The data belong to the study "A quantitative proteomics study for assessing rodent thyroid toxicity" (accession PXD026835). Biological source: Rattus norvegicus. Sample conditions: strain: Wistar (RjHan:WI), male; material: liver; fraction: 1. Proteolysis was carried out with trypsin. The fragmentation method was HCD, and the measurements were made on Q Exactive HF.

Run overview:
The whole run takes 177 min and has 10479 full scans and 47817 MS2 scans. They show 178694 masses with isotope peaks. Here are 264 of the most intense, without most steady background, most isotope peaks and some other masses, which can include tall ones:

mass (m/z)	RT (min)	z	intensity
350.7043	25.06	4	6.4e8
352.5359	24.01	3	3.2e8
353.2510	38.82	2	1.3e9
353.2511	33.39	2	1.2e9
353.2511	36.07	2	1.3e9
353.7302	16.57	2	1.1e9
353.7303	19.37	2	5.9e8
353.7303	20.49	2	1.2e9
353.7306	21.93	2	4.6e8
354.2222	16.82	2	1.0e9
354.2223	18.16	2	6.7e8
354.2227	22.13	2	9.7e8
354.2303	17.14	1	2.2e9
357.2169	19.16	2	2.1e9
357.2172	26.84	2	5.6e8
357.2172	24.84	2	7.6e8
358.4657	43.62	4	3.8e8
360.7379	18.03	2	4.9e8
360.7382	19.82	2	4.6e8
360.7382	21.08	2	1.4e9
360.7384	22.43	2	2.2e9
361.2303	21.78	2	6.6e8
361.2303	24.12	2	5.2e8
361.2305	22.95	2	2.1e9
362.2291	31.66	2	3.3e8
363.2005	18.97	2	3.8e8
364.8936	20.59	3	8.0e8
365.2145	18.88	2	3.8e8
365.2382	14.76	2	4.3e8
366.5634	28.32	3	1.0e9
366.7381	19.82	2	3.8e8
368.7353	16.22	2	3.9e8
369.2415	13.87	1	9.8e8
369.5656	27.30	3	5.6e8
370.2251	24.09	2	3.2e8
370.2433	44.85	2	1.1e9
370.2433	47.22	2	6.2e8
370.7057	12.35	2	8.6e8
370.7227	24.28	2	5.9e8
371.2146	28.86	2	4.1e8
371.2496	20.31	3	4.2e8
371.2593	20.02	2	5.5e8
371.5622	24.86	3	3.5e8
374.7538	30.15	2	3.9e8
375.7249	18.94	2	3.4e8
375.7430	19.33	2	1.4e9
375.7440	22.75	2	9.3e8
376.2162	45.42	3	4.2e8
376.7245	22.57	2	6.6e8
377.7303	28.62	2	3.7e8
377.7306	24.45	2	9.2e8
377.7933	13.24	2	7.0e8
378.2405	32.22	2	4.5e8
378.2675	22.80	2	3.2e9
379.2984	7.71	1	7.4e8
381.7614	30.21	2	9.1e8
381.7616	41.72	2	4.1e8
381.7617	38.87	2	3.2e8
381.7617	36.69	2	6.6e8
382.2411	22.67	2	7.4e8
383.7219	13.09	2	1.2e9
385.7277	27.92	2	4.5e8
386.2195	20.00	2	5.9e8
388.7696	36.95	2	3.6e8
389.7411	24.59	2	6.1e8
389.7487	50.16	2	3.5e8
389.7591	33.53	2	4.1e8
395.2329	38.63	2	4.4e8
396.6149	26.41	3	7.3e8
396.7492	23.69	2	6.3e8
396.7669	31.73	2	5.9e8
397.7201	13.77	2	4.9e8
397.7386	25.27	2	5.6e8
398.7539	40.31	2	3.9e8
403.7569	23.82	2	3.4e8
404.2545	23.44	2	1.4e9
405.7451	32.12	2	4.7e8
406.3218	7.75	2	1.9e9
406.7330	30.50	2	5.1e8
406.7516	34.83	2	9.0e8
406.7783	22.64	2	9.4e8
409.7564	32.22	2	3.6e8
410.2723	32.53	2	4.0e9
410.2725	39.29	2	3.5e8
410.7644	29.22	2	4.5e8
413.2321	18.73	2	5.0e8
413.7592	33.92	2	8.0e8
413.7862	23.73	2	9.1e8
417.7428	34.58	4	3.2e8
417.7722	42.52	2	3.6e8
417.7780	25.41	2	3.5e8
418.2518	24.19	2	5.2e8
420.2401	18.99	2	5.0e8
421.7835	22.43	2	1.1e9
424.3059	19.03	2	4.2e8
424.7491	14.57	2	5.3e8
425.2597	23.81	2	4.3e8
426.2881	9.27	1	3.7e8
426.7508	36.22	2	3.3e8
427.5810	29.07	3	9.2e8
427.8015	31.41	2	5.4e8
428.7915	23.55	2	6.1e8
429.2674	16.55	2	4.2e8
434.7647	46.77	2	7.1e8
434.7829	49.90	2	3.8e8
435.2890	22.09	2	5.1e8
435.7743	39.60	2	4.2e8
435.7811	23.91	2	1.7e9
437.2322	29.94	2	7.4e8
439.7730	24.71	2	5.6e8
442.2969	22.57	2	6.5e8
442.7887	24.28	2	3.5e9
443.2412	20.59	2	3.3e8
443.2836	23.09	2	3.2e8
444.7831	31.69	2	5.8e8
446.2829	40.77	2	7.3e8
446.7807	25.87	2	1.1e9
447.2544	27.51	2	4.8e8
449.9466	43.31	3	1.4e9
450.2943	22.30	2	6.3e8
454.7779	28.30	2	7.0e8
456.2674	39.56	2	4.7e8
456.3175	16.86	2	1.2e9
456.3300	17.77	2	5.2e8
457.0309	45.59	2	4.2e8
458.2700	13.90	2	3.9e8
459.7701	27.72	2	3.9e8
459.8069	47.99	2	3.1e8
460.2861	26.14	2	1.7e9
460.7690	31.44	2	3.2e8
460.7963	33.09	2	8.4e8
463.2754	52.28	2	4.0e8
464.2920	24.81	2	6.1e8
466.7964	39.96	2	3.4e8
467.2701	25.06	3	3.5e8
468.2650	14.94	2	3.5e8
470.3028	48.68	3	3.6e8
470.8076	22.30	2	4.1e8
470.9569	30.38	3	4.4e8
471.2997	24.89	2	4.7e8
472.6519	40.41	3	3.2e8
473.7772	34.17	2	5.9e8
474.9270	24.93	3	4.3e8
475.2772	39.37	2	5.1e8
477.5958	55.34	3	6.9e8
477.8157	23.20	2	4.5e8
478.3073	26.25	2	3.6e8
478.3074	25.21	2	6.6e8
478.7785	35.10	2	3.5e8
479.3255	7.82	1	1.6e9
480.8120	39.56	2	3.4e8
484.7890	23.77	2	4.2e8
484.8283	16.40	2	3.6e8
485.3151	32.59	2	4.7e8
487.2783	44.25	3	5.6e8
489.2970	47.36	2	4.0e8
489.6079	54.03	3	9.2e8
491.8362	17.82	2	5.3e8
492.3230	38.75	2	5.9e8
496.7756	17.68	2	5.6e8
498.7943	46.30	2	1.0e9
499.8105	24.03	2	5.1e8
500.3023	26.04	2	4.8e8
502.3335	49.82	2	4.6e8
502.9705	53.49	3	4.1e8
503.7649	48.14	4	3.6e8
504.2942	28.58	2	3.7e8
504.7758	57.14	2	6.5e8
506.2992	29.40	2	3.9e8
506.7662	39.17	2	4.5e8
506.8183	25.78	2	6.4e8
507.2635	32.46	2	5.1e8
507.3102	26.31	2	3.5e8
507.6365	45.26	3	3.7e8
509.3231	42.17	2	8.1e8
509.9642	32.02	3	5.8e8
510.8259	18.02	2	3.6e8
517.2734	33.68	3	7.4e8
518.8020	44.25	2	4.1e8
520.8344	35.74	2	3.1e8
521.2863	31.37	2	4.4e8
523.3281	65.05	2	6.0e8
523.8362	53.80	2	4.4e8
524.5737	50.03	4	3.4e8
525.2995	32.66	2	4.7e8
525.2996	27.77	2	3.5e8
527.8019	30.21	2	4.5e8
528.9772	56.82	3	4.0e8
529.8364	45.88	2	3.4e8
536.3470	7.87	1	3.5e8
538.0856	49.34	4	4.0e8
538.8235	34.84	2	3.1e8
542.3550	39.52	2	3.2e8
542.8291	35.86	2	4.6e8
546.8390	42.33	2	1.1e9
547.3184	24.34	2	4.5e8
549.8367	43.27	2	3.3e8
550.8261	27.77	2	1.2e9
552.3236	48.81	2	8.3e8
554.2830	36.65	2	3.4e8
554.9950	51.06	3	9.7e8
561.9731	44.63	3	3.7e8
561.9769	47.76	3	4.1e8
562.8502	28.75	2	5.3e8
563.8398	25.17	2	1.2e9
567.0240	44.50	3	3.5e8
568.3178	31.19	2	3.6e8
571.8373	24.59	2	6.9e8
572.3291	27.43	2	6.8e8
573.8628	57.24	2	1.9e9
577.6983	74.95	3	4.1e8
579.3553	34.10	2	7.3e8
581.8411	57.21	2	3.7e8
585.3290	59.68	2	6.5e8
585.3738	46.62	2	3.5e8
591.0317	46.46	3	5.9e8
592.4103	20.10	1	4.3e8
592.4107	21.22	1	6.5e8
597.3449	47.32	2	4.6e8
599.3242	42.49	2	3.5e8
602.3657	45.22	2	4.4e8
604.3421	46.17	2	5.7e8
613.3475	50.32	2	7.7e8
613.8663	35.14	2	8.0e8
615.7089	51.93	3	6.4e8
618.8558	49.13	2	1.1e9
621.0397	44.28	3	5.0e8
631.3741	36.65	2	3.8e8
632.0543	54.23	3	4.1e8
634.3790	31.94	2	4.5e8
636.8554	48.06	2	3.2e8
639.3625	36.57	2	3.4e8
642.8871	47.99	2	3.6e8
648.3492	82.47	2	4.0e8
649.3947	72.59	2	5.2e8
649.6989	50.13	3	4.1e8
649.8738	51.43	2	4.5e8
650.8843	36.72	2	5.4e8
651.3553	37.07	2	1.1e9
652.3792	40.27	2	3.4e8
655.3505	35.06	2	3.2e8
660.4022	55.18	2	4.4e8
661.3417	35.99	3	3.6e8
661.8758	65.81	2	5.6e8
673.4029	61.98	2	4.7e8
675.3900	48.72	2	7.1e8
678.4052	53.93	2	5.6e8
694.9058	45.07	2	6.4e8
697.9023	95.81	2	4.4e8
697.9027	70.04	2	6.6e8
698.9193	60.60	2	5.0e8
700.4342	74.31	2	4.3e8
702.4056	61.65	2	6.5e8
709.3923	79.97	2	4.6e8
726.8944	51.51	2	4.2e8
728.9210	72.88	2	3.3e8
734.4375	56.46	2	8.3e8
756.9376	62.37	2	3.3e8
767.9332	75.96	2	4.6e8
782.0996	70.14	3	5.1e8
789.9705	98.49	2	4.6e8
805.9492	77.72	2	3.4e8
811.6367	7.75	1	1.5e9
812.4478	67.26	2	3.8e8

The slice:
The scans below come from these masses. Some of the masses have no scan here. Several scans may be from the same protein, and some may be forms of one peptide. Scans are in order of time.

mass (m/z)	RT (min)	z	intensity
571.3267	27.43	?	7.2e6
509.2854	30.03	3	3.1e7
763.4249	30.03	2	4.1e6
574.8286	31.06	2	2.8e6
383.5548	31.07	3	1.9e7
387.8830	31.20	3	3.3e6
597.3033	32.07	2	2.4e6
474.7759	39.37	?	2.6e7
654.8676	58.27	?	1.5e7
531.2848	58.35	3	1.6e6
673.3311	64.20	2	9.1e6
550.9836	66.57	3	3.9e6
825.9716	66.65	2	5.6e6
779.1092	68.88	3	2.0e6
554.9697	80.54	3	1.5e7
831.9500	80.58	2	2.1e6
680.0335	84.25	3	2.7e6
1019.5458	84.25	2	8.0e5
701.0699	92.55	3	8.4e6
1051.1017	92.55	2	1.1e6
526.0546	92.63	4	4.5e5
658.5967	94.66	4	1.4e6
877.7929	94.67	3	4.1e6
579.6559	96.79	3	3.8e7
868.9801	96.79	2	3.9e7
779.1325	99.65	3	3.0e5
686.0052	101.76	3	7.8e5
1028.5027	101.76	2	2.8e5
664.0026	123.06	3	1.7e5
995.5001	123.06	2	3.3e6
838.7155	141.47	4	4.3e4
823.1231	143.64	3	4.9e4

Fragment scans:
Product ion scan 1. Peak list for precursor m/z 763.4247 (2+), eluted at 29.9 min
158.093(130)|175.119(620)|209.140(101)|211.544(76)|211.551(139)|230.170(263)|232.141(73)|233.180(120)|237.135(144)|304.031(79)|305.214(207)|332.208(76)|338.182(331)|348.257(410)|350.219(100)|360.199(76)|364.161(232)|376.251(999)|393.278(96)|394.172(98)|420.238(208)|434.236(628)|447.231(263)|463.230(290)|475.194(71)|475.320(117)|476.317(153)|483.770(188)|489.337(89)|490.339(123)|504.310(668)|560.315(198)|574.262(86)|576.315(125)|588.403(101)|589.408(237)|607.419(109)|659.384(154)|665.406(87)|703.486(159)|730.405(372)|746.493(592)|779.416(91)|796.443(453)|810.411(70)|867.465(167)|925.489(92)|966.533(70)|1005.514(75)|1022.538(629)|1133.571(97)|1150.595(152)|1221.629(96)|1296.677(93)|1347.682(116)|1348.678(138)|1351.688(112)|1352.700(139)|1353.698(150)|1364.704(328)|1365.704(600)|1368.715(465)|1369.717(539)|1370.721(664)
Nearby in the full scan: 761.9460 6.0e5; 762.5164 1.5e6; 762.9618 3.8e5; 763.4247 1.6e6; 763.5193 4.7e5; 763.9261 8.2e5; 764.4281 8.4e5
Ions assigned:
- y1-NH3, 158.093
- y1, 175.119
- int. HV-CO, 209.140
- y2, 232.141
- int. HV, 237.135
- whole tag, 305.214
- a1, 348.257
- int. HVI, 350.219
- y3, 360.199
- int. PEH, 364.161
- b1, 376.251
- b5 2+, 434.236
- y4, 447.231
- int. PEHV, 463.230
- a2, 476.317
- b6 2+, 483.770
- b2, 504.310
- y5, 560.315
- int. PEHVI, 576.315
- y6, 659.384
- b4, 730.405
- y7-NH3, 779.416
- y7, 796.443
- b5, 867.465
- y8, 925.489
- b6, 966.533
- y9-NH3, 1005.514
- y9, 1022.538
- y10-NH3, 1133.571
- y10, 1150.595
Top hit: (tmtpro)-AQPEHVISQGR [99%]
Source protein: 3-mercaptopyruvate sulfurtransferase (Mpst, P97532)

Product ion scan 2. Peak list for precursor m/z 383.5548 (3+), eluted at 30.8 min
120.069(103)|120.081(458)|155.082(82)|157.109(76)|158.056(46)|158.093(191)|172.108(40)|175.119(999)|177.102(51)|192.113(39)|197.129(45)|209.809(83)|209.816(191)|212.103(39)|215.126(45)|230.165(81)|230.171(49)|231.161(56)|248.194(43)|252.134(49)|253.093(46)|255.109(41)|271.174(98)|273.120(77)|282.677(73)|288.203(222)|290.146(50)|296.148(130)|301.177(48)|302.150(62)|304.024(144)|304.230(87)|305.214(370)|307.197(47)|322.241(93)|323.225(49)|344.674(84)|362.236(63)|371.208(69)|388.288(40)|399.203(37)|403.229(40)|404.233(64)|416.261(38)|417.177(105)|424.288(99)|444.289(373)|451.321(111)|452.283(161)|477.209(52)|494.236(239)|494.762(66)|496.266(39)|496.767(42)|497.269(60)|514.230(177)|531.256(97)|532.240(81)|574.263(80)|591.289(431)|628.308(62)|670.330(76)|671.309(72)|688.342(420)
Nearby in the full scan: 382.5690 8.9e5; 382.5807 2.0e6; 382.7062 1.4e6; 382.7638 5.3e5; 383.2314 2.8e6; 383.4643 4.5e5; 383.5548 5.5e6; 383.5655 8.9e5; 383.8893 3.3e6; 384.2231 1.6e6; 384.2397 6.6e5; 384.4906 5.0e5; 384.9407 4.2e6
Ions assigned:
- imm(F), 120.081
- int. PG, 155.082
- y1-H2O, 157.109
- y1-NH3, 158.093
- y1, 175.119
- b1 2+, 231.161
- int. PPG, 252.134
- b2-NH3 2+, 271.174
- y2-NH3, 273.120
- y2, 290.146
- y5 2+, 296.148
- int. PGF, 302.150
- whole tag, 305.214
- y6 2+, 344.674
- int. PPGF, 399.203
- int. PGFD, 417.177
- y4-NH3, 477.209
- y4, 494.236
- int. PPGFD, 514.230
- y5-NH3, 574.263
- y5, 591.289
- y6-H2O, 670.330
- y6-NH3, 671.309
- y6, 688.342
Top hit: (tmtpro)-RPPGFDR [99%]
Source protein: Dolichyl-diphosphooligosaccharide--protein glycosyltransferase subunit STT3A (Stt3a, A0A8I6AND0)

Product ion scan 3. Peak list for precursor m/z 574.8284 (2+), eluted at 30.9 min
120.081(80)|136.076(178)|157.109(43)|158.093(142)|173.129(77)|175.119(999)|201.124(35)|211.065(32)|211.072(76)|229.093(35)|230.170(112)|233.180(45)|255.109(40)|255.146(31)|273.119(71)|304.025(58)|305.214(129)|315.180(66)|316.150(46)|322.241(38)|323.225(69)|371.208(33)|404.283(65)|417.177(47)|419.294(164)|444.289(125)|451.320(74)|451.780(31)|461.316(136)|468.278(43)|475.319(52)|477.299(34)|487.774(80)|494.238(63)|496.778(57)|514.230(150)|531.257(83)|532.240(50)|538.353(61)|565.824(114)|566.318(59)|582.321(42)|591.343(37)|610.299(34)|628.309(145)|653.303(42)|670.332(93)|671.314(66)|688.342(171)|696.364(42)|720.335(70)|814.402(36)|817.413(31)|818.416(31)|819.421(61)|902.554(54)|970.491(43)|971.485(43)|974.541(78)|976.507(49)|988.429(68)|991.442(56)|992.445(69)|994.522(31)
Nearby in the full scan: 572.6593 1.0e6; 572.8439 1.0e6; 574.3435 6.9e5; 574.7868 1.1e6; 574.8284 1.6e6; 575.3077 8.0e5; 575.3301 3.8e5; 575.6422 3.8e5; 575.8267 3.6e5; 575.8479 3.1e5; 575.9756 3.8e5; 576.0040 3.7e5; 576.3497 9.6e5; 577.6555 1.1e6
Same neutral mass as scan 2, at another charge and at about the same time. Shared peaks include that scan's y1, y4 and y6.
Ions assigned:
- imm(F), 120.081
- y1-H2O, 157.109
- y1-NH3, 158.093
- y1, 175.119
- y2-NH3, 273.119
- whole tag, 305.214
- int. PGFD, 417.177
- b1, 461.316
- b6 2+, 487.774
- y4, 494.238
- int. PPGFD, 514.230
- precursor-H2O 2+, 565.824
- precursor-NH3 2+, 566.318
- y6-H2O, 670.332
- y6-NH3, 671.314
- y6, 688.342
- b6, 974.541
Top hit: (tmtpro)-RPPGFDR [65%]
Source protein: Dolichyl-diphosphooligosaccharide--protein glycosyltransferase subunit STT3A (Stt3a, A0A8I6AND0), if the peptide is right

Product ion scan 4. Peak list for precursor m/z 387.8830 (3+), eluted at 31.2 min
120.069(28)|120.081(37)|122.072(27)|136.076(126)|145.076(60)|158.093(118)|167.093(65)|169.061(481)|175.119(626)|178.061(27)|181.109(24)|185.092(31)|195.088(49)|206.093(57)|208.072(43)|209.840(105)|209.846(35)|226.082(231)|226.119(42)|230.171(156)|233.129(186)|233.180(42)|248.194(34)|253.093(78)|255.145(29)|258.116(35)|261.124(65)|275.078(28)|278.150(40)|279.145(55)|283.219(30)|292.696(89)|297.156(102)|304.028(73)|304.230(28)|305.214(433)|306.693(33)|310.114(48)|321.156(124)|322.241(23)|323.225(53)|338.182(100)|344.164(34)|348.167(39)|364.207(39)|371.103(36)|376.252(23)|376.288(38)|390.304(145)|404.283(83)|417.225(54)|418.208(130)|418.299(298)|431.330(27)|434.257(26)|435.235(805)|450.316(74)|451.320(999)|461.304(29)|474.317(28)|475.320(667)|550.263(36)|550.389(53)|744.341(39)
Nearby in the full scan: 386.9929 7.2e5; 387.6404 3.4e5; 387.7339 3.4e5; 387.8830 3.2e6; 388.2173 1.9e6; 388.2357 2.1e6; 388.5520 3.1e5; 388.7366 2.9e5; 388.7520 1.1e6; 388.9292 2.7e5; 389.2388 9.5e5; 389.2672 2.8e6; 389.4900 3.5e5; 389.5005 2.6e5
Ions assigned:
- imm(Y), 136.076
- y1-NH3, 158.093
- int. GH-CO, 167.093
- y1, 175.119
- int. GH, 195.088
- int. PY-CO, 233.129
- int. HD, 253.093
- int. PY, 261.124
- whole tag, 305.214
- b3 2+, 306.693
- int. GHD, 310.114
- y2-NH3, 321.156
- y2, 338.182
- y5 2+, 344.164
- b4 2+, 364.207
- a1, 390.304
- y3-H2O, 417.225
- y3-NH3, 418.208
- b1, 418.299
- y3, 435.235
- b2, 475.320
- y4, 550.263
- y6, 744.341
Top hit: (tmtpro)-LGHDPYR [99%]
Source protein: Protein SON (Son, F1MAQ7)

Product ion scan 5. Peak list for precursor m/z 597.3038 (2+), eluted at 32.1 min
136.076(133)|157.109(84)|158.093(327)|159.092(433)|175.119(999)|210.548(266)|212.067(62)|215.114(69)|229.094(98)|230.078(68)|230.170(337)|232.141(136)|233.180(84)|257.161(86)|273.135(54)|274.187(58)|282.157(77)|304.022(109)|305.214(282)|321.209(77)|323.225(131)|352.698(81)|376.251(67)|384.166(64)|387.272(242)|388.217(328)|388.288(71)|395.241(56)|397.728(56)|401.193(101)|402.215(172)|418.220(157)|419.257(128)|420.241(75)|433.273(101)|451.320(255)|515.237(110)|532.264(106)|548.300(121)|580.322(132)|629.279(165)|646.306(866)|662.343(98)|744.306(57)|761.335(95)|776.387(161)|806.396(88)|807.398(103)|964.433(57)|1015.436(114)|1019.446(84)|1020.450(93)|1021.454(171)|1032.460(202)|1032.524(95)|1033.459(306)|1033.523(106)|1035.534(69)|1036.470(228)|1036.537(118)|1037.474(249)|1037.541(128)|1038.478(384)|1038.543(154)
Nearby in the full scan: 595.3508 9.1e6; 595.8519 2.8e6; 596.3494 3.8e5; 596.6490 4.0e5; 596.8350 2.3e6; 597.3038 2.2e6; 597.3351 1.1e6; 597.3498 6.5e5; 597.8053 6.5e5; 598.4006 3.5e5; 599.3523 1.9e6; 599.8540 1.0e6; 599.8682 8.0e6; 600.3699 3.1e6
Ions assigned:
- y1-H2O, 157.109
- y1-NH3, 158.093
- imm(W), 159.092
- y1, 175.119
- y2-NH3, 215.114
- y2, 232.141
- whole tag, 305.214
- y3-NH3, 401.193
- y3, 418.220
- b1, 433.273
- y4-NH3, 515.237
- y4, 532.264
- b2, 548.300
- y5-NH3, 629.279
- y5, 646.306
- b3, 662.343
- y6-NH3, 744.306
- y6, 761.335
- b4, 776.387
Top hit: (tmtpro)-QDNNWGR [99%]
Source protein: Galectin-3 (Lgals3, P08699)

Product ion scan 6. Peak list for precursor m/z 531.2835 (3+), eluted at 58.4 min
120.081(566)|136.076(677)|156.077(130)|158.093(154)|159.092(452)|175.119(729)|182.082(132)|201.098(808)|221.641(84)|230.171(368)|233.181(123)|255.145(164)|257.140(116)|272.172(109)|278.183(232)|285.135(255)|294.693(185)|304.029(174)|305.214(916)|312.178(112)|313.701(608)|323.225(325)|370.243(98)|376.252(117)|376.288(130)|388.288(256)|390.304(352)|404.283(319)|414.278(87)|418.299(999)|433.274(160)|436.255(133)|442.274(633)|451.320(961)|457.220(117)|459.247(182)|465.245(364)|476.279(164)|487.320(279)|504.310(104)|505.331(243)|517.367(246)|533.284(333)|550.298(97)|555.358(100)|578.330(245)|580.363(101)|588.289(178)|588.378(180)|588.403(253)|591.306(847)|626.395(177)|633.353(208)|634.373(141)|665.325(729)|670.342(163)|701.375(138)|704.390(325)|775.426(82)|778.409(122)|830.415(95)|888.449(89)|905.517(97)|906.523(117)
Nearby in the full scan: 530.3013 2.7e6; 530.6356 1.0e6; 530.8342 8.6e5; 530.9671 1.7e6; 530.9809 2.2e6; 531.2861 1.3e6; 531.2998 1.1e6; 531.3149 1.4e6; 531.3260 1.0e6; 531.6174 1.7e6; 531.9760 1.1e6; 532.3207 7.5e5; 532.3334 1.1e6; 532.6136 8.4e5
Ions assigned:
- imm(F), 120.081
- y1-NH3, 158.093
- y1, 175.119
- y2-NH3, 255.145
- y2, 272.172
- whole tag, 305.214
- b2, 476.279
- y4, 533.284
- b3, 591.306
- y5, 670.342
- b4, 704.390
- b5, 775.426
- y7, 888.449
Top hit: (tmtpro)-GNDIAFHFNPR [95%]
Source protein: Galectin-3 (Lgals3, P08699) (or a close relative)
Likely interfering peptide: (tmtpro)-LSEQELEFHR, 3+, precursor 531.28. Ions: y2 312.178, y3 459.247, b2 505.331, y4 588.289, b3 634.373, y5 701.375, y6 830.415

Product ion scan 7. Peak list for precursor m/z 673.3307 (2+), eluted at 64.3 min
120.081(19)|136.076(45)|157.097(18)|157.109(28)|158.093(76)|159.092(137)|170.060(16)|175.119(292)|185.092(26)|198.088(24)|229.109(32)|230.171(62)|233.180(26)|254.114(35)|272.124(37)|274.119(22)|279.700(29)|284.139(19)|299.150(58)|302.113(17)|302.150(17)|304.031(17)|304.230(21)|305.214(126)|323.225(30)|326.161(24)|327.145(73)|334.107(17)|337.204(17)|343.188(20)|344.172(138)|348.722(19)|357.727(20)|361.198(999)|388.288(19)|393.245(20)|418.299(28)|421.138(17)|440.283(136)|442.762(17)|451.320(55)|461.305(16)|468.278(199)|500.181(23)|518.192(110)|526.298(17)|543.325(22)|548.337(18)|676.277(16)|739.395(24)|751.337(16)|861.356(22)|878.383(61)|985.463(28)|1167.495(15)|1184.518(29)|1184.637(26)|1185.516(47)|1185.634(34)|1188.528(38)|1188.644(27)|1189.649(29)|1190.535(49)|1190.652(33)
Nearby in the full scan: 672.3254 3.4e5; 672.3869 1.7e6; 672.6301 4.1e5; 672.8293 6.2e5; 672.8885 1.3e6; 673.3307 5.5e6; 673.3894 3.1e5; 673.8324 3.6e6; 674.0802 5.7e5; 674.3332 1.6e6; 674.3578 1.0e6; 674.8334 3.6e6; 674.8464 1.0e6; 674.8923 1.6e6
Ions assigned:
- imm(Y), 136.076
- int. PS-CO, 157.097
- y1-H2O, 157.109
- y1-NH3, 158.093
- imm(W), 159.092
- y1, 175.119
- int. PS, 185.092
- int. PSS-H2O, 254.114
- int. PSS, 272.124
- int. DW-CO, 274.119
- int. DW, 302.113
- whole tag, 305.214
- int. SMD, 334.107
- y2-H2O, 343.188
- y2-NH3, 344.172
- y2, 361.198
- int. SSMD, 421.138
- a1, 440.283
- b1, 468.278
- int. PSSMD, 518.192
- b4, 739.395
- y7-NH3, 861.356
- y7, 878.383
- b6, 985.463
Top hit: (tmtpro)-YPSSMDWR [95%]
Source protein: Pro-cathepsin H (Ctsh, P00786)

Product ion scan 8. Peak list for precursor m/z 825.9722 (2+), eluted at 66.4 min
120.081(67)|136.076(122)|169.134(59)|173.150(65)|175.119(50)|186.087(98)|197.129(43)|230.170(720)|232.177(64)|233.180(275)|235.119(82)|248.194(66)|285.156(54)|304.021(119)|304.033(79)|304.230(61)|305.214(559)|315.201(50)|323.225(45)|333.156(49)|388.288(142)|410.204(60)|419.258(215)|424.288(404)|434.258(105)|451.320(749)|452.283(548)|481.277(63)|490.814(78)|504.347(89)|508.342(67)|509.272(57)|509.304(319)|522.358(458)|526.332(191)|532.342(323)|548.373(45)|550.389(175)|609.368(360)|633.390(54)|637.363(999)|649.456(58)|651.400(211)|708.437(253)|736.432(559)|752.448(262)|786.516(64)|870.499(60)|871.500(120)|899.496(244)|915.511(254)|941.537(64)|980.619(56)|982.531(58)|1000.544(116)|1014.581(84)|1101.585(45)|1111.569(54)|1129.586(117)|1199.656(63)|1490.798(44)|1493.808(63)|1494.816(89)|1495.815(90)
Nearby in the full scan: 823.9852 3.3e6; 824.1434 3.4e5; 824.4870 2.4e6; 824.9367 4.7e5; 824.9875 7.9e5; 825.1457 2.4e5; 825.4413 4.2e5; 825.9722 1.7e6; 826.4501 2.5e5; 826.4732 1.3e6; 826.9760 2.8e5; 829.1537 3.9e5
Ions assigned:
- imm(F), 120.081
- imm(Y), 136.076
- int. GQ, 186.087
- int. GQV, 285.156
- whole tag, 305.214
- a1, 424.288
- y1, 451.320
- b1, 452.283
- y2-H2O, 504.347
- b2, 509.304
- y2, 522.358
- a3, 609.368
- y3-H2O, 633.390
- b3, 637.363
- y3, 651.400
- a4, 708.437
- b4, 736.432
- y4, 752.448
- a5, 871.500
- b5, 899.496
- y5, 915.511
- b6-H2O, 982.531
- b6, 1000.544
- y6, 1014.581
- a7, 1101.585
- b7-H2O, 1111.569
- b7, 1129.586
- y8, 1199.656
Top hit: (tmtpro)-FGQVYTEAK(tmtpro) [99%]
Source protein: Dolichyl-diphosphooligosaccharide--protein glycosyltransferase subunit STT3A (Stt3a, A0A8I6AND0)

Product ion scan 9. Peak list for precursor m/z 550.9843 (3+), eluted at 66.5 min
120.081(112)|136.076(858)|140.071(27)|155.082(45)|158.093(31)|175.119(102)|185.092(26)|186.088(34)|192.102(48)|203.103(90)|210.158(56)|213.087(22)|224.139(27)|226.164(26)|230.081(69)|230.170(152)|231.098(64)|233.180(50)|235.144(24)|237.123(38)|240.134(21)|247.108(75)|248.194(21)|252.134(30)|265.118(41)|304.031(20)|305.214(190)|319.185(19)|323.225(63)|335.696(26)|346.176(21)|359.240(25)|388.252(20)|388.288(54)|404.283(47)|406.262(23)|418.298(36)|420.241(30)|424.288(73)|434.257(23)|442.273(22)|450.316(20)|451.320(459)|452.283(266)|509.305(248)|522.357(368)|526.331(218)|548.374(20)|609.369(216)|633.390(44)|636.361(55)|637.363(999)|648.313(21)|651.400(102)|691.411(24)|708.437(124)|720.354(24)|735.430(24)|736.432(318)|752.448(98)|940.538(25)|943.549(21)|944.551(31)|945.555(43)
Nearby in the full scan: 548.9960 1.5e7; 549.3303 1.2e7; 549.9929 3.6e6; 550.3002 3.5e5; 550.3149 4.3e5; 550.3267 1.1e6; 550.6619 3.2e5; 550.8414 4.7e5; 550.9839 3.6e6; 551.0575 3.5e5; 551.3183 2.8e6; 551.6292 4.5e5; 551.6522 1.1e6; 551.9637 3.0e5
Same neutral mass as scan 8, in a different charge state and at about the same time. Shared peaks include scan 8's b1, b2, b3, b4, y1, y2, y3 and y4.
Ions assigned:
- imm(F), 120.081
- imm(Y), 136.076
- int. GQ-CO, 158.093
- int. GQ, 186.088
- int. TE-CO, 203.103
- int. TE-H2O, 213.087
- y1 2+, 226.164
- int. TE, 231.098
- int. YT-CO, 237.123
- int. YT-H2O, 247.108
- int. YT, 265.118
- whole tag, 305.214
- a1, 424.288
- y1, 451.320
- b1, 452.283
- b2, 509.305
- y2, 522.357
- a3, 609.369
- y3-H2O, 633.390
- b3, 637.363
- y3, 651.400
- a4, 708.437
- b4, 736.432
- y4, 752.448
Top hit: (tmtpro)-FGQVYTEAK(tmtpro) [99%]
Source protein: Dolichyl-diphosphooligosaccharide--protein glycosyltransferase subunit STT3A (Stt3a, A0A8I6AND0)

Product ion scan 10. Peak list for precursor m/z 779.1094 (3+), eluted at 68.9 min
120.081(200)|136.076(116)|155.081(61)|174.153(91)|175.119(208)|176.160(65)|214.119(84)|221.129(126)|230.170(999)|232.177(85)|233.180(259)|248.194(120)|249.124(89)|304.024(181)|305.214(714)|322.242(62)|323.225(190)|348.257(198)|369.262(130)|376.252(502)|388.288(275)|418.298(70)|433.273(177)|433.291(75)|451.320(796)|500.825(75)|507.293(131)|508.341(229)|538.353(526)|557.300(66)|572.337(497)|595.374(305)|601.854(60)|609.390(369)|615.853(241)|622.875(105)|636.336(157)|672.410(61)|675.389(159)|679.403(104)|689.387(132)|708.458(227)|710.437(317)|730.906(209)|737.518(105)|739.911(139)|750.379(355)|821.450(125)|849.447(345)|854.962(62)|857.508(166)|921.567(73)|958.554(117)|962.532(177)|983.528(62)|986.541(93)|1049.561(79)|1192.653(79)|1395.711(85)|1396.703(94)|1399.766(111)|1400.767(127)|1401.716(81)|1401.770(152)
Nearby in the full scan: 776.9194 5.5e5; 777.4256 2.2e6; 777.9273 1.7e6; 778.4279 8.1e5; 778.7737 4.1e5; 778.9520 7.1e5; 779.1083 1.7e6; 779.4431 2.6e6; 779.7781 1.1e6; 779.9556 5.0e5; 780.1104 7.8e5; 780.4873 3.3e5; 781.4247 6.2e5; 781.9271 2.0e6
Ions assigned:
- imm(F), 120.081
- imm(Y), 136.076
- whole tag, 305.214
- b1 2+, 369.262
- b2 2+, 433.291
- y1, 451.320
- y2, 538.353
- b4 2+, 572.337
- y3, 609.390
- b5 2+, 615.853
- b6 2+, 689.387
- y4, 710.437
- b7-H2O 2+, 730.906
- b1, 737.518
- b7 2+, 739.911
- b9-H2O 2+, 854.962
- y5, 857.508
- y6, 958.554
- y8, 1192.653
Top hit: (tmtpro)-K(tmtpro)QYDSFTFTASK(tmtpro) [99%]
Source protein: Transmembrane emp24 domain-containing protein 7 (Tmed7, D3ZTX0)

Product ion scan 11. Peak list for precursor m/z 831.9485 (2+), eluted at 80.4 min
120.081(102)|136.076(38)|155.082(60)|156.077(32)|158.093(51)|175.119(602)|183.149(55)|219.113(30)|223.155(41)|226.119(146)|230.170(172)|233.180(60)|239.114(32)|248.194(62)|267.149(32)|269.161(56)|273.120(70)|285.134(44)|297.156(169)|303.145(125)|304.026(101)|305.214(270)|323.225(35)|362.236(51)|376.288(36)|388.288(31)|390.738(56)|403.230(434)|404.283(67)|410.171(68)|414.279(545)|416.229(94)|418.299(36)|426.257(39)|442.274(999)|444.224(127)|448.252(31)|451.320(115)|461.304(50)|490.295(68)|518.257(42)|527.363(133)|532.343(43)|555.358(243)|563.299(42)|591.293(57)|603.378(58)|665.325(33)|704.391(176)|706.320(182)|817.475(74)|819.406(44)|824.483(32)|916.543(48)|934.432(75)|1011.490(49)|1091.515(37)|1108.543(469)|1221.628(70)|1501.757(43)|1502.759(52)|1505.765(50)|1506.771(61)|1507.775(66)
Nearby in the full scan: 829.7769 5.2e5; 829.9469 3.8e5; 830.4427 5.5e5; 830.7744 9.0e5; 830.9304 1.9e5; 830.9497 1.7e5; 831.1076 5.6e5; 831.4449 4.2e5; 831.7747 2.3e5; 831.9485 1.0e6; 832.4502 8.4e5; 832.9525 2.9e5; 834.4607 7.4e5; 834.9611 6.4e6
Ions assigned:
- imm(F), 120.081
- int. PG, 155.082
- y1-NH3, 158.093
- y1, 175.119
- int. AF, 219.113
- int. PGA, 226.119
- y2-NH3, 273.120
- int. PGAA, 297.156
- whole tag, 305.214
- y3, 403.230
- int. FFD, 410.171
- a1, 414.279
- b6 2+, 426.257
- b1, 442.274
- int. PGAAF, 444.224
- y4, 518.257
- a2, 527.363
- b2, 555.358
- int. PGAAFF, 591.293
- y5, 665.325
- y9, 1011.490
- y10-NH3, 1091.515
- y10, 1108.543
- y11, 1221.628
Top hit: (tmtpro)-HIPGAAFFDIDR [99%]
Source protein: 3-mercaptopyruvate sulfurtransferase (Mpst, P97532)

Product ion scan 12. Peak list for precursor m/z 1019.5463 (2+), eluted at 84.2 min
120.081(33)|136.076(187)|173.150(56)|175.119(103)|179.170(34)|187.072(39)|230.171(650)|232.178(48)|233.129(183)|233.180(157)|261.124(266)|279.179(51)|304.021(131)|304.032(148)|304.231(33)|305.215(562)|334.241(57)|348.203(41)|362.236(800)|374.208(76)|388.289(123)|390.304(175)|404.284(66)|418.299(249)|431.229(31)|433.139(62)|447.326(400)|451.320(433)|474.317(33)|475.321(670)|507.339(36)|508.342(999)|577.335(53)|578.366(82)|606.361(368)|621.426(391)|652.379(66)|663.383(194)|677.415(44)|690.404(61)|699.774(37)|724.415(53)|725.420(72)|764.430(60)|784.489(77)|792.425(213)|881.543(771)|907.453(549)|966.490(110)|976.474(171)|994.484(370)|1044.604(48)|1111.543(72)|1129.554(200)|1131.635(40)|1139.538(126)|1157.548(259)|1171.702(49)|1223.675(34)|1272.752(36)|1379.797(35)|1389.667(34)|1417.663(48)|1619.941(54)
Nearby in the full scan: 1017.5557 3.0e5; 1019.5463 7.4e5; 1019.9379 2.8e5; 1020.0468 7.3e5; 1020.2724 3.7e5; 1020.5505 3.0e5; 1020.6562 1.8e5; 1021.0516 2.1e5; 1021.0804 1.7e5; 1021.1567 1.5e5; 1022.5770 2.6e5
Ions assigned:
- imm(Y), 136.076
- int. GE, 187.072
- int. YP-CO, 233.129
- int. YP, 261.124
- whole tag, 305.215
- a1, 334.241
- b1, 362.236
- int. PYI, 374.208
- int. PYIG, 431.229
- int. MGED, 433.139
- a2, 447.326
- y1, 451.320
- b2, 475.321
- y2, 508.342
- a3, 578.366
- b3, 606.361
- y3, 621.426
- b4, 663.383
- a5, 764.430
- y4, 784.489
- b5, 792.425
- y5, 881.543
- b6, 907.453
- a7, 966.490
- b7-H2O, 976.474
- b7, 994.484
- y6, 1044.604
- a8, 1129.554
- y7, 1131.635
- b8-H2O, 1139.538
- b8, 1157.548
- a10, 1389.667
- b10, 1417.663
Top hit: (tmtpro)-GIMGEDSYPYIGK(tmtpro) [99%]
Source protein: Pro-cathepsin H (Ctsh, P00786)

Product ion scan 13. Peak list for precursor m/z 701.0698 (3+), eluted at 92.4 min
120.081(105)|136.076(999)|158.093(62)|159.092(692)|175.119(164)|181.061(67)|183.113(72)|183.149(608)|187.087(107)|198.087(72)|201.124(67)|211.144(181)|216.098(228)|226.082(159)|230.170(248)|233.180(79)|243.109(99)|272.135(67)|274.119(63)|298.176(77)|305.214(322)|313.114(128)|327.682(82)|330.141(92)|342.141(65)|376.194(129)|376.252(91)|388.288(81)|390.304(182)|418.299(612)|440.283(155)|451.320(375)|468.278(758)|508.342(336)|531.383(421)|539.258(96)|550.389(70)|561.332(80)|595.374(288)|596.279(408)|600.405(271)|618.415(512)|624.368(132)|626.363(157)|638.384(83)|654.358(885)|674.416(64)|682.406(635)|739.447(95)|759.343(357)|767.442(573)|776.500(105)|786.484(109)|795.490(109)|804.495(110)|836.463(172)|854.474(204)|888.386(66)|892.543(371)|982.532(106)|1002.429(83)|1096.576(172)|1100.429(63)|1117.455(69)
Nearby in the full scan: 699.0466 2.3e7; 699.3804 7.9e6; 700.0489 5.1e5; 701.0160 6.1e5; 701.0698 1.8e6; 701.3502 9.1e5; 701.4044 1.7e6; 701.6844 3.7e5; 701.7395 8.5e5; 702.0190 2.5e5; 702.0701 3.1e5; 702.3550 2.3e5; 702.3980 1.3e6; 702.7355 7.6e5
Ions assigned:
- imm(Y), 136.076
- imm(W), 159.092
- int. LS-H2O, 183.113
- int. LP-CO, 183.149
- int. SQ-H2O, 198.087
- int. LS, 201.124
- int. LP, 211.144
- int. SQ, 216.098
- int. QN, 243.109
- int. PIS, 298.176
- whole tag, 305.214
- int. SQN, 330.141
- a1, 440.283
- y1, 451.320
- b1, 468.278
- y2, 508.342
- y3, 595.374
- y9 2+, 624.368
- a2, 626.363
- b2, 654.358
- y4, 682.406
- a3, 739.447
- b3, 767.442
- y5, 795.490
- b4-H2O, 836.463
- b4, 854.474
- y6, 892.543
- b5, 982.532
- b6, 1096.576
Top hit: (tmtpro)-YWLSQNLPISSGK(tmtpro) [99%]
Source protein: 3-mercaptopyruvate sulfurtransferase (Mpst, P97532)

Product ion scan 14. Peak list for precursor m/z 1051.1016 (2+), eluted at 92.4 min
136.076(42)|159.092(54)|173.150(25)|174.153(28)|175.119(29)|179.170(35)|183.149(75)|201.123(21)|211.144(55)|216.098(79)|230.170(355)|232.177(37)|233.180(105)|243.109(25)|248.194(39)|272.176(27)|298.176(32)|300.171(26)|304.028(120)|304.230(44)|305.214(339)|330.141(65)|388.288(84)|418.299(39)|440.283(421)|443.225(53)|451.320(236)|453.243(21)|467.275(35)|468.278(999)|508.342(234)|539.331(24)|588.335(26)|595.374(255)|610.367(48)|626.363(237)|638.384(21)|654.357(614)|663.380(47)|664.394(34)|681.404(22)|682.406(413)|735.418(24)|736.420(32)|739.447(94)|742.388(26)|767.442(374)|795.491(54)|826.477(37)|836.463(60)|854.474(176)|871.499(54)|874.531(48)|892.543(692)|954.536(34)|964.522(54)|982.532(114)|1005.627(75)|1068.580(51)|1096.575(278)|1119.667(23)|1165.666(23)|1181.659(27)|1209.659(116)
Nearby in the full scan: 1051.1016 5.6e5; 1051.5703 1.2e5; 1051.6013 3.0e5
Same neutral mass as scan 13, at another charge and at about the same time. The peaks in common include scan 13's b5, b6, y1, y2, y3, y4, y5 and y6.
Ions assigned:
- imm(Y), 136.076
- imm(W), 159.092
- int. LP-CO, 183.149
- int. LS, 201.123
- int. LP, 211.144
- int. SQ, 216.098
- int. QN, 243.109
- int. WL-CO, 272.176
- int. PIS, 298.176
- int. WL, 300.171
- whole tag, 305.214
- int. SQN, 330.141
- a1, 440.283
- int. LSQN, 443.225
- y1, 451.320
- int. QNLP, 453.243
- b1, 468.278
- y2, 508.342
- y3, 595.374
- a2, 626.363
- b2, 654.357
- y4-H2O, 664.394
- y4, 682.406
- a3, 739.447
- b3, 767.442
- y5, 795.491
- a4, 826.477
- b4-H2O, 836.463
- b4, 854.474
- y6-H2O, 874.531
- y6, 892.543
- a5, 954.536
- b5-H2O, 964.522
- b5, 982.532
- y7, 1005.627
- a6, 1068.580
- b6, 1096.575
- y8, 1119.667
- a7, 1181.659
- b7, 1209.659
Top hit: (tmtpro)-YWLSQNLPISSGK(tmtpro) [99%]
Source protein: 3-mercaptopyruvate sulfurtransferase (Mpst, P97532)

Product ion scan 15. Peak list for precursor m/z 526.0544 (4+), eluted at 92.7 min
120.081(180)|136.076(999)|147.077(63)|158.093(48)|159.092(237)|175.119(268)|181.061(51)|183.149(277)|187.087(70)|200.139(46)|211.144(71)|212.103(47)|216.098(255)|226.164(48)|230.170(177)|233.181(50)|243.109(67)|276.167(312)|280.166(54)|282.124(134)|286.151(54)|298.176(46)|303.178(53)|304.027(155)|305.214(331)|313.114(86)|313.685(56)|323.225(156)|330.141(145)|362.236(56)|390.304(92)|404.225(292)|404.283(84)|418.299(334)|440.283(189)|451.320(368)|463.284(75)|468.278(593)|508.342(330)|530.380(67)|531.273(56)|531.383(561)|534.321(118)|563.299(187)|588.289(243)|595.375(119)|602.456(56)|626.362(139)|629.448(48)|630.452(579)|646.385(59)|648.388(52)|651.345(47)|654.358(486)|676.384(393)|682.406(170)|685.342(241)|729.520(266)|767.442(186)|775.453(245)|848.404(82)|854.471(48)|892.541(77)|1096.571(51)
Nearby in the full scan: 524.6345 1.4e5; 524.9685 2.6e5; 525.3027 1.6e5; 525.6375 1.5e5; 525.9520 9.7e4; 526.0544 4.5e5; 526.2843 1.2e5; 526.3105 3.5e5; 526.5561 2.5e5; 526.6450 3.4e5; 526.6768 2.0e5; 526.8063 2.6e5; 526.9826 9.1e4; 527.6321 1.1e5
The same neutral mass as scan 14, in a different charge state and at about the same time. Recurring here: that scan's b3, b4, b6, y1, y2, y3, y4 and y6.
Ions assigned:
- imm(Y), 136.076
- imm(W), 159.092
- y1 2+, 226.164
- int. PIS-H2O, 280.166
- int. PIS, 298.176
- whole tag, 305.214
- int. SQN, 330.141
- a1, 440.283
- y1, 451.320
- b1, 468.278
- y2, 508.342
- y3, 595.375
- a2, 626.362
- b2, 654.358
- y4, 682.406
- b3, 767.442
- b4, 854.471
- y6, 892.541
- b6, 1096.571
Top hit: (tmtpro)-YWLSQNLPISSGK(tmtpro) [99%]
Source protein: 3-mercaptopyruvate sulfurtransferase (Mpst, P97532)

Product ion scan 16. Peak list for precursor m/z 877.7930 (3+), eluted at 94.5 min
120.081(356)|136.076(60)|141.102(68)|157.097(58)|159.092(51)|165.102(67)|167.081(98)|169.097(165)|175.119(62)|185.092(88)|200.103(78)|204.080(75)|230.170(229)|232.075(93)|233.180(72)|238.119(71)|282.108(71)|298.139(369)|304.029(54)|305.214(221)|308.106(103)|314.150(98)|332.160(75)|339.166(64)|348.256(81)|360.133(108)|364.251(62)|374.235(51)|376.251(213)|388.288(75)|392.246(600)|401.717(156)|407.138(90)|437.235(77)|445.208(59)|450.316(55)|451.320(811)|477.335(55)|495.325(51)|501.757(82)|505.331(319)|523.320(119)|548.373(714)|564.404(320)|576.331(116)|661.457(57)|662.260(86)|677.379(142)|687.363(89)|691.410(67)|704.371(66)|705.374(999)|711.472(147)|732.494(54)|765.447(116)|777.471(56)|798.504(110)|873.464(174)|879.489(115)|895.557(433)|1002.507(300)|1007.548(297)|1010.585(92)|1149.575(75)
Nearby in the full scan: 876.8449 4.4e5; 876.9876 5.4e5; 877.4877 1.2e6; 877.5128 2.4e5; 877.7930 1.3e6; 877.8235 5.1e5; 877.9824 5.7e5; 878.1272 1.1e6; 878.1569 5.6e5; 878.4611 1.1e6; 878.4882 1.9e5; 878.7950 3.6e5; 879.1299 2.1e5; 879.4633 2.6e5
Ions assigned:
- imm(F), 120.081
- int. PA-CO, 141.102
- int. PS-CO, 157.097
- int. PS-H2O, 167.081
- int. PA, 169.097
- int. PS, 185.092
- int. AQ, 200.103
- int. C(cam)A-CO, 204.080
- int. C(cam)A, 232.075
- int. EPA, 298.139
- whole tag, 305.214
- int. FC(cam), 308.106
- int. PSF-H2O, 314.150
- int. PSF, 332.160
- int. C(cam)AQ, 360.133
- a1, 364.251
- b1, 392.246
- int. PAEF, 445.208
- y1, 451.320
- y2, 564.404
- b3, 576.331
- a4, 677.379
- b4-H2O, 687.363
- b4, 705.374
- y3, 711.472
- y4, 798.504
- b6, 873.464
- y5, 895.557
- b7, 1002.507
- y6, 1010.585
- b8, 1149.575
Top hit: (tmtpro)-SPSEPAEFC(cam)AQLDPSFIK(tmtpro) [99%]
Source protein: 3-mercaptopyruvate sulfurtransferase (Mpst, P97532)
Likely interfering peptide: (tmtpro)-SLPYNQPGTC(cam)YTLVALPK(tmtpro), 3+, precursor 877.49. Ions: b2 505.331, y2 548.373, y3 661.457, y4 732.494, b4 765.447, b5 879.489, b6 1007.548

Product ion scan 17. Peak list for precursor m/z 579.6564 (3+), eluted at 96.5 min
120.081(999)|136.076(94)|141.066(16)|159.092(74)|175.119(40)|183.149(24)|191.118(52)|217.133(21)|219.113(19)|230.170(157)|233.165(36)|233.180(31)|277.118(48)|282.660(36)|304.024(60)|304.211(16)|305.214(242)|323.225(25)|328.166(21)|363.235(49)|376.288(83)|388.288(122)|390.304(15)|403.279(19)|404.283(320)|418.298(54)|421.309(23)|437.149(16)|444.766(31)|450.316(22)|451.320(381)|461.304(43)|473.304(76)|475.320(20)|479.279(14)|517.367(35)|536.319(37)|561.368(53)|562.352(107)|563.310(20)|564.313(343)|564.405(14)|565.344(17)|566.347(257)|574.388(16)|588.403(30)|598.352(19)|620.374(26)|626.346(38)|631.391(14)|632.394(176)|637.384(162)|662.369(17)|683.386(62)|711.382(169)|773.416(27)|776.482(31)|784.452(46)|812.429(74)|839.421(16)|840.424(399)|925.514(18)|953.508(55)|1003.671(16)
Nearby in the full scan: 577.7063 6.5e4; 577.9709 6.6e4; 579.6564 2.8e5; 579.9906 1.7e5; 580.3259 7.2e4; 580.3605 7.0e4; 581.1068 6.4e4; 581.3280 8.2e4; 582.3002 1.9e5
Ions assigned:
- imm(F), 120.081
- int. FA-CO, 191.118
- int. FA, 219.113
- int. FE, 277.118
- whole tag, 305.214
- a1, 376.288
- b1, 404.283
- int. C(cam)FE, 437.149
- y1, 451.320
- a2, 536.319
- b2, 564.313
- y2, 566.347
- y3, 637.384
- a3, 683.386
- b3, 711.382
- y4, 784.452
- a4, 812.429
- b4, 840.424
- a5, 925.514
- b5, 953.508
Top hit: (tmtpro)-VC(cam)FELFADK(tmtpro) [99%]
Source protein: Peptidyl-prolyl cis-trans isomerase A (Ppia, P10111)

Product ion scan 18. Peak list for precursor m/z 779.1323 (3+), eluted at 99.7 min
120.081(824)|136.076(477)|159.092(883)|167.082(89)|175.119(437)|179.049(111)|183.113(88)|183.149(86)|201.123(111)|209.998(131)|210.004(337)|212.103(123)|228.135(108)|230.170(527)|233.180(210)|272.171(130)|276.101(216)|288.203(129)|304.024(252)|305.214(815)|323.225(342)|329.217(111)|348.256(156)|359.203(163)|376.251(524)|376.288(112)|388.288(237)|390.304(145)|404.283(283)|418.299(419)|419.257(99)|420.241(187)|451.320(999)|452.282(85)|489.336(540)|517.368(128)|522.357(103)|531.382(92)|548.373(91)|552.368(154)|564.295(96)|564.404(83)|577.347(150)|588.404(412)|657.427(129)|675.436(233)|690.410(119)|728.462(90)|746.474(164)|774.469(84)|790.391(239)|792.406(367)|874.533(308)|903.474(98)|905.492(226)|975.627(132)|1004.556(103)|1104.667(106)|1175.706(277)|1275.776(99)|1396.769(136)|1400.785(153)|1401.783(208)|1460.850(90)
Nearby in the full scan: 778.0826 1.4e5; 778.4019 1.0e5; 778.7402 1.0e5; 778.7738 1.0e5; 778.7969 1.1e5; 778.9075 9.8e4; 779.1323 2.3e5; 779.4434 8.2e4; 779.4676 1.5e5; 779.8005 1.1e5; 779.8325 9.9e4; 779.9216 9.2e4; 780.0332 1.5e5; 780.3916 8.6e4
Ions assigned:
- imm(W), 159.092
- y1, 175.119
- y2, 272.171
- whole tag, 305.214
- a1, 348.256
- y3, 359.203
- b1, 376.251
- b2, 489.336
- b3, 588.404
- b4-H2O, 657.427
- b4, 675.436
- b5-H2O, 728.462
- b5, 746.474
- b6, 874.533
- y6, 975.627
- y7, 1104.667
- y8, 1175.706
- y10, 1460.850
Top hit: (tmtpro)-ALVSAQWVAEALK(tmtpro)SPR selected as M+1 [99%]
Source protein: 3-mercaptopyruvate sulfurtransferase (Mpst, P97532)

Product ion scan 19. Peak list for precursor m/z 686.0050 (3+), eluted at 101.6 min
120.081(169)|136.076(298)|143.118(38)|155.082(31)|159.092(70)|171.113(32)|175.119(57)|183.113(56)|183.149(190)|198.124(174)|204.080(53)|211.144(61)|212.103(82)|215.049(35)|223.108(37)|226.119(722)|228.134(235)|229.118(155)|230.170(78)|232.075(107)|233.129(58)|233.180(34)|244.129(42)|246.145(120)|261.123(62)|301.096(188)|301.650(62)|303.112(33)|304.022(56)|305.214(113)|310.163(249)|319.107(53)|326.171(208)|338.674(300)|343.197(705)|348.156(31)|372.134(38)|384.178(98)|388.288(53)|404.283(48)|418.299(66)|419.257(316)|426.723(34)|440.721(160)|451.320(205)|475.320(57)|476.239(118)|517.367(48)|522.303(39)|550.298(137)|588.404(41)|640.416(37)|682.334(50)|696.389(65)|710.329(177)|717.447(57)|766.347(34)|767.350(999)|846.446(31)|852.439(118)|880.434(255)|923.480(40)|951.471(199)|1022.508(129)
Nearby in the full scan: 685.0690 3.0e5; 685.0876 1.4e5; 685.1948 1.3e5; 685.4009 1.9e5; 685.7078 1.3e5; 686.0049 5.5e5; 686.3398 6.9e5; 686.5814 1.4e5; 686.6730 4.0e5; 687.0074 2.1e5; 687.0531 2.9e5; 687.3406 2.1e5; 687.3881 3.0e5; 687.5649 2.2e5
Ions assigned:
- imm(Y), 136.076
- int. GL-CO, 143.118
- int. GL, 171.113
- int. PI-CO, 183.149
- int. PQ-CO, 198.124
- int. AC(cam)-CO, 204.080
- int. PI, 211.144
- int. PQ, 226.119
- y2-H2O, 228.134
- y2-NH3, 229.118
- int. AC(cam), 232.075
- int. YP-CO, 233.129
- y2, 246.145
- int. YP, 261.123
- int. C(cam)AS-H2O, 301.096
- int. AAC(cam), 303.112
- whole tag, 305.214
- int. C(cam)AS, 319.107
- y3-NH3, 326.171
- y3, 343.197
- int. SYP, 348.156
- b1, 419.257
- a2, 522.303
- b2, 550.298
- a3, 682.334
- b3, 710.329
- b4, 767.350
- a5, 852.439
- b5, 880.434
- a6, 923.480
- b6, 951.471
- b7, 1022.508
Top hit: (tmtpro)-NMC(cam)GLAAC(cam)ASYPIPQV [99%]
Source protein: Pro-cathepsin H (Ctsh, P00786)

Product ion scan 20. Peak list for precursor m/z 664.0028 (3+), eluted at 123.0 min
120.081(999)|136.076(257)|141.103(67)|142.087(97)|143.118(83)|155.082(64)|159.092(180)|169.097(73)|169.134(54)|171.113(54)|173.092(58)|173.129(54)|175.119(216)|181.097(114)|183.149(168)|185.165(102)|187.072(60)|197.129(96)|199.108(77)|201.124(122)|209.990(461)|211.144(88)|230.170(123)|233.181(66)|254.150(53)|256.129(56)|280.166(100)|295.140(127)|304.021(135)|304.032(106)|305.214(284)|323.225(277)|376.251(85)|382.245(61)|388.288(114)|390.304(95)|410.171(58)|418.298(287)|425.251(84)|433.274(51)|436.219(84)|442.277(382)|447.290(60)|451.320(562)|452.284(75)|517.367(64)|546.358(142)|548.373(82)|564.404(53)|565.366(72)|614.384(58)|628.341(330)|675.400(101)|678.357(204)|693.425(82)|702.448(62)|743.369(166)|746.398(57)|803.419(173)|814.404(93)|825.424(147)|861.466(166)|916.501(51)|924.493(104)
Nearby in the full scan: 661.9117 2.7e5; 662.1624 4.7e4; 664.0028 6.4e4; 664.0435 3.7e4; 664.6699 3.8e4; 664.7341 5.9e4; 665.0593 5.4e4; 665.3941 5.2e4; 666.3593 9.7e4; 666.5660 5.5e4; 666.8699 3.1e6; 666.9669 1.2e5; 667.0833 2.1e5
Ions assigned:
- imm(F), 120.081
- b1, 142.087
- y1, 175.119
- b2, 256.129
- int. FFD, 410.171
- y4-NH3, 425.251
- b4-H2O, 436.219
- y4, 442.277
- y6, 628.341
- y7, 743.369
- y8, 814.404
Top hit: (ac)-VNPTVFFDITADGEPLGR [90%]
Source protein: Peptidyl-prolyl cis-trans isomerase A (Ppia, P10111)

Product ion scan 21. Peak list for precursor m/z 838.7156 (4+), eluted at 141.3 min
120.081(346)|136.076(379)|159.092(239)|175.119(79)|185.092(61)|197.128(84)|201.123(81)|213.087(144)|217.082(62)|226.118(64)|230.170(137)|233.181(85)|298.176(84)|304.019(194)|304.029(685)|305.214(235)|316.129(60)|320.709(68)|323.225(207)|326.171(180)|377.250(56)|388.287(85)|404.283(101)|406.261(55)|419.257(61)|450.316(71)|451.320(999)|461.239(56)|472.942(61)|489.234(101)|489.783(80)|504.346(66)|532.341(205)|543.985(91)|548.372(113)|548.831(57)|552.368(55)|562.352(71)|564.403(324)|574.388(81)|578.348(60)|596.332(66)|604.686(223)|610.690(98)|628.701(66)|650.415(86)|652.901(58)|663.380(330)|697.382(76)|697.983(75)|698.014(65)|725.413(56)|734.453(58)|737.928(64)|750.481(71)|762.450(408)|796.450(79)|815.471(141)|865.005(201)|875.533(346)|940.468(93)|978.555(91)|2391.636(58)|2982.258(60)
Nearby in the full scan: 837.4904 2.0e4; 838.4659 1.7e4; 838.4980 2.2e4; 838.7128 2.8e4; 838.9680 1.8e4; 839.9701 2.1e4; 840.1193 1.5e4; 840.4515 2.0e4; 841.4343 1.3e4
Ions assigned: no assignments
Top hit: not identified

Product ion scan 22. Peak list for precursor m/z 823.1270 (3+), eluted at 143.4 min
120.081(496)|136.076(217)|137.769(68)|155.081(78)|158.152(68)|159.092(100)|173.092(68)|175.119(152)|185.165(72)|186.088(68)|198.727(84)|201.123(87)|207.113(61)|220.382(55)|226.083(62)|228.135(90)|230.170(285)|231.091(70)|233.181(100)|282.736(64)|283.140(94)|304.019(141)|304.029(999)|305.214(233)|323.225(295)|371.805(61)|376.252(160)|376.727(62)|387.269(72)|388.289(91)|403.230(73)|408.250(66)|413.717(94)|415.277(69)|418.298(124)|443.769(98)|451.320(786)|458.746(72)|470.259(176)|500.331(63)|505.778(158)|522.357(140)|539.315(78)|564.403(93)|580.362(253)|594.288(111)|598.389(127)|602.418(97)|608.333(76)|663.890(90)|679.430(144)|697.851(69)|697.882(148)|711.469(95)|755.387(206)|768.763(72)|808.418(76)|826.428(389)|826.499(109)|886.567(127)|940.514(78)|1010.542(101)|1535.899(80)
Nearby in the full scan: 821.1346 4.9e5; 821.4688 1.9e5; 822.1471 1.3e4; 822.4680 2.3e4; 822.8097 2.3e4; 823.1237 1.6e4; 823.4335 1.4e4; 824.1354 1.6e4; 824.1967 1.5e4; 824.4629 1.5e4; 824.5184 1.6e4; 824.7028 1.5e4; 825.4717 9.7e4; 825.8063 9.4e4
Ions assigned: no assignments
Top hit: unassigned

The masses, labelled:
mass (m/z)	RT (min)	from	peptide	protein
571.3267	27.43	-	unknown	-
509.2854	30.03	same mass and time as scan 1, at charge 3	(tmtpro)-AQPEHVISQGR	Mpst
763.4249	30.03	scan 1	(tmtpro)-AQPEHVISQGR	Mpst
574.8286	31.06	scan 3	(tmtpro)-RPPGFDR (uncertain)	Stt3a, if the peptide is right
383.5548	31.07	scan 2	(tmtpro)-RPPGFDR	Stt3a
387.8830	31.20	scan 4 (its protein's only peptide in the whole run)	(tmtpro)-LGHDPYR	Son (rests on one peptide)
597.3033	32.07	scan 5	(tmtpro)-QDNNWGR	Lgals3
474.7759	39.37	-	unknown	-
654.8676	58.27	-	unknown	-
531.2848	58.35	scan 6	(tmtpro)-GNDIAFHFNPR	Lgals3 (or a close relative)
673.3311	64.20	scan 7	(tmtpro)-YPSSMDWR	Ctsh
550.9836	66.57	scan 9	(tmtpro)-FGQVYTEAK(tmtpro)	Stt3a
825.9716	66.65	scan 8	(tmtpro)-FGQVYTEAK(tmtpro)	Stt3a
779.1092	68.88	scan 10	(tmtpro)-K(tmtpro)QYDSFTFTASK(tmtpro)	Tmed7
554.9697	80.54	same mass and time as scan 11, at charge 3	(tmtpro)-HIPGAAFFDIDR	Mpst
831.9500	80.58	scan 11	(tmtpro)-HIPGAAFFDIDR	Mpst
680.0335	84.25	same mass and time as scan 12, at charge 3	(tmtpro)-GIMGEDSYPYIGK(tmtpro)	Ctsh
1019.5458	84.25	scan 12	(tmtpro)-GIMGEDSYPYIGK(tmtpro)	Ctsh
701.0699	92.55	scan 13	(tmtpro)-YWLSQNLPISSGK(tmtpro)	Mpst
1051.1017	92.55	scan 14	(tmtpro)-YWLSQNLPISSGK(tmtpro)	Mpst
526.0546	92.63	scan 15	(tmtpro)-YWLSQNLPISSGK(tmtpro)	Mpst
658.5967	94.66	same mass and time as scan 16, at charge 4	(tmtpro)-SPSEPAEFC(cam)AQLDPSFIK(tmtpro)	Mpst
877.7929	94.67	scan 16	(tmtpro)-SPSEPAEFC(cam)AQLDPSFIK(tmtpro)	Mpst
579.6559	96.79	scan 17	(tmtpro)-VC(cam)FELFADK(tmtpro)	Ppia
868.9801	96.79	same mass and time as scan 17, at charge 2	(tmtpro)-VC(cam)FELFADK(tmtpro)	Ppia
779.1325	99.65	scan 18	(tmtpro)-ALVSAQWVAEALK(tmtpro)SPR selected as M+1	Mpst
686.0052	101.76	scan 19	(tmtpro)-NMC(cam)GLAAC(cam)ASYPIPQV	Ctsh
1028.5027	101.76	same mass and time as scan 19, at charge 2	(tmtpro)-NMC(cam)GLAAC(cam)ASYPIPQV	Ctsh
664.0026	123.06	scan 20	(ac)-VNPTVFFDITADGEPLGR	Ppia
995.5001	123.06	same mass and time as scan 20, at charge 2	(ac)-VNPTVFFDITADGEPLGR	Ppia
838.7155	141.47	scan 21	unknown	-
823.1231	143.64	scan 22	unknown	-

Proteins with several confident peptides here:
- Scans 1, 11, 13, 14, 15, 16 and 18: 5 peptides of 3-mercaptopyruvate sulfurtransferase (Mpst, P97532). These scans cover residues 9-24, 53-64, 134-164 and 283-293 of its 297 residues.
- Scans 2, 8 and 9: 2 peptides of Dolichyl-diphosphooligosaccharide--protein glycosyltransferase subunit STT3A (Stt3a, A0A8I6AND0). These scans cover residues 695-710 of its 753 residues. Scan 3 may belong here too.
- Scans 5 and 6: 2 peptides of Galectin-3 (Lgals3, P08699). These scans cover residues 164-174 and 189-195 of its 262 residues. 1 of the peptides could also come from a close relative.
- Scans 7, 12 and 19: 3 peptides of Pro-cathepsin H (Ctsh, P00786). These scans cover residues 114-121, 196-208 and 318-333 of its 333 residues.
- Scans 17 and 20: 2 peptides of Peptidyl-prolyl cis-trans isomerase A (Ppia, P10111). These scans cover residues 2-28 of its 164 residues.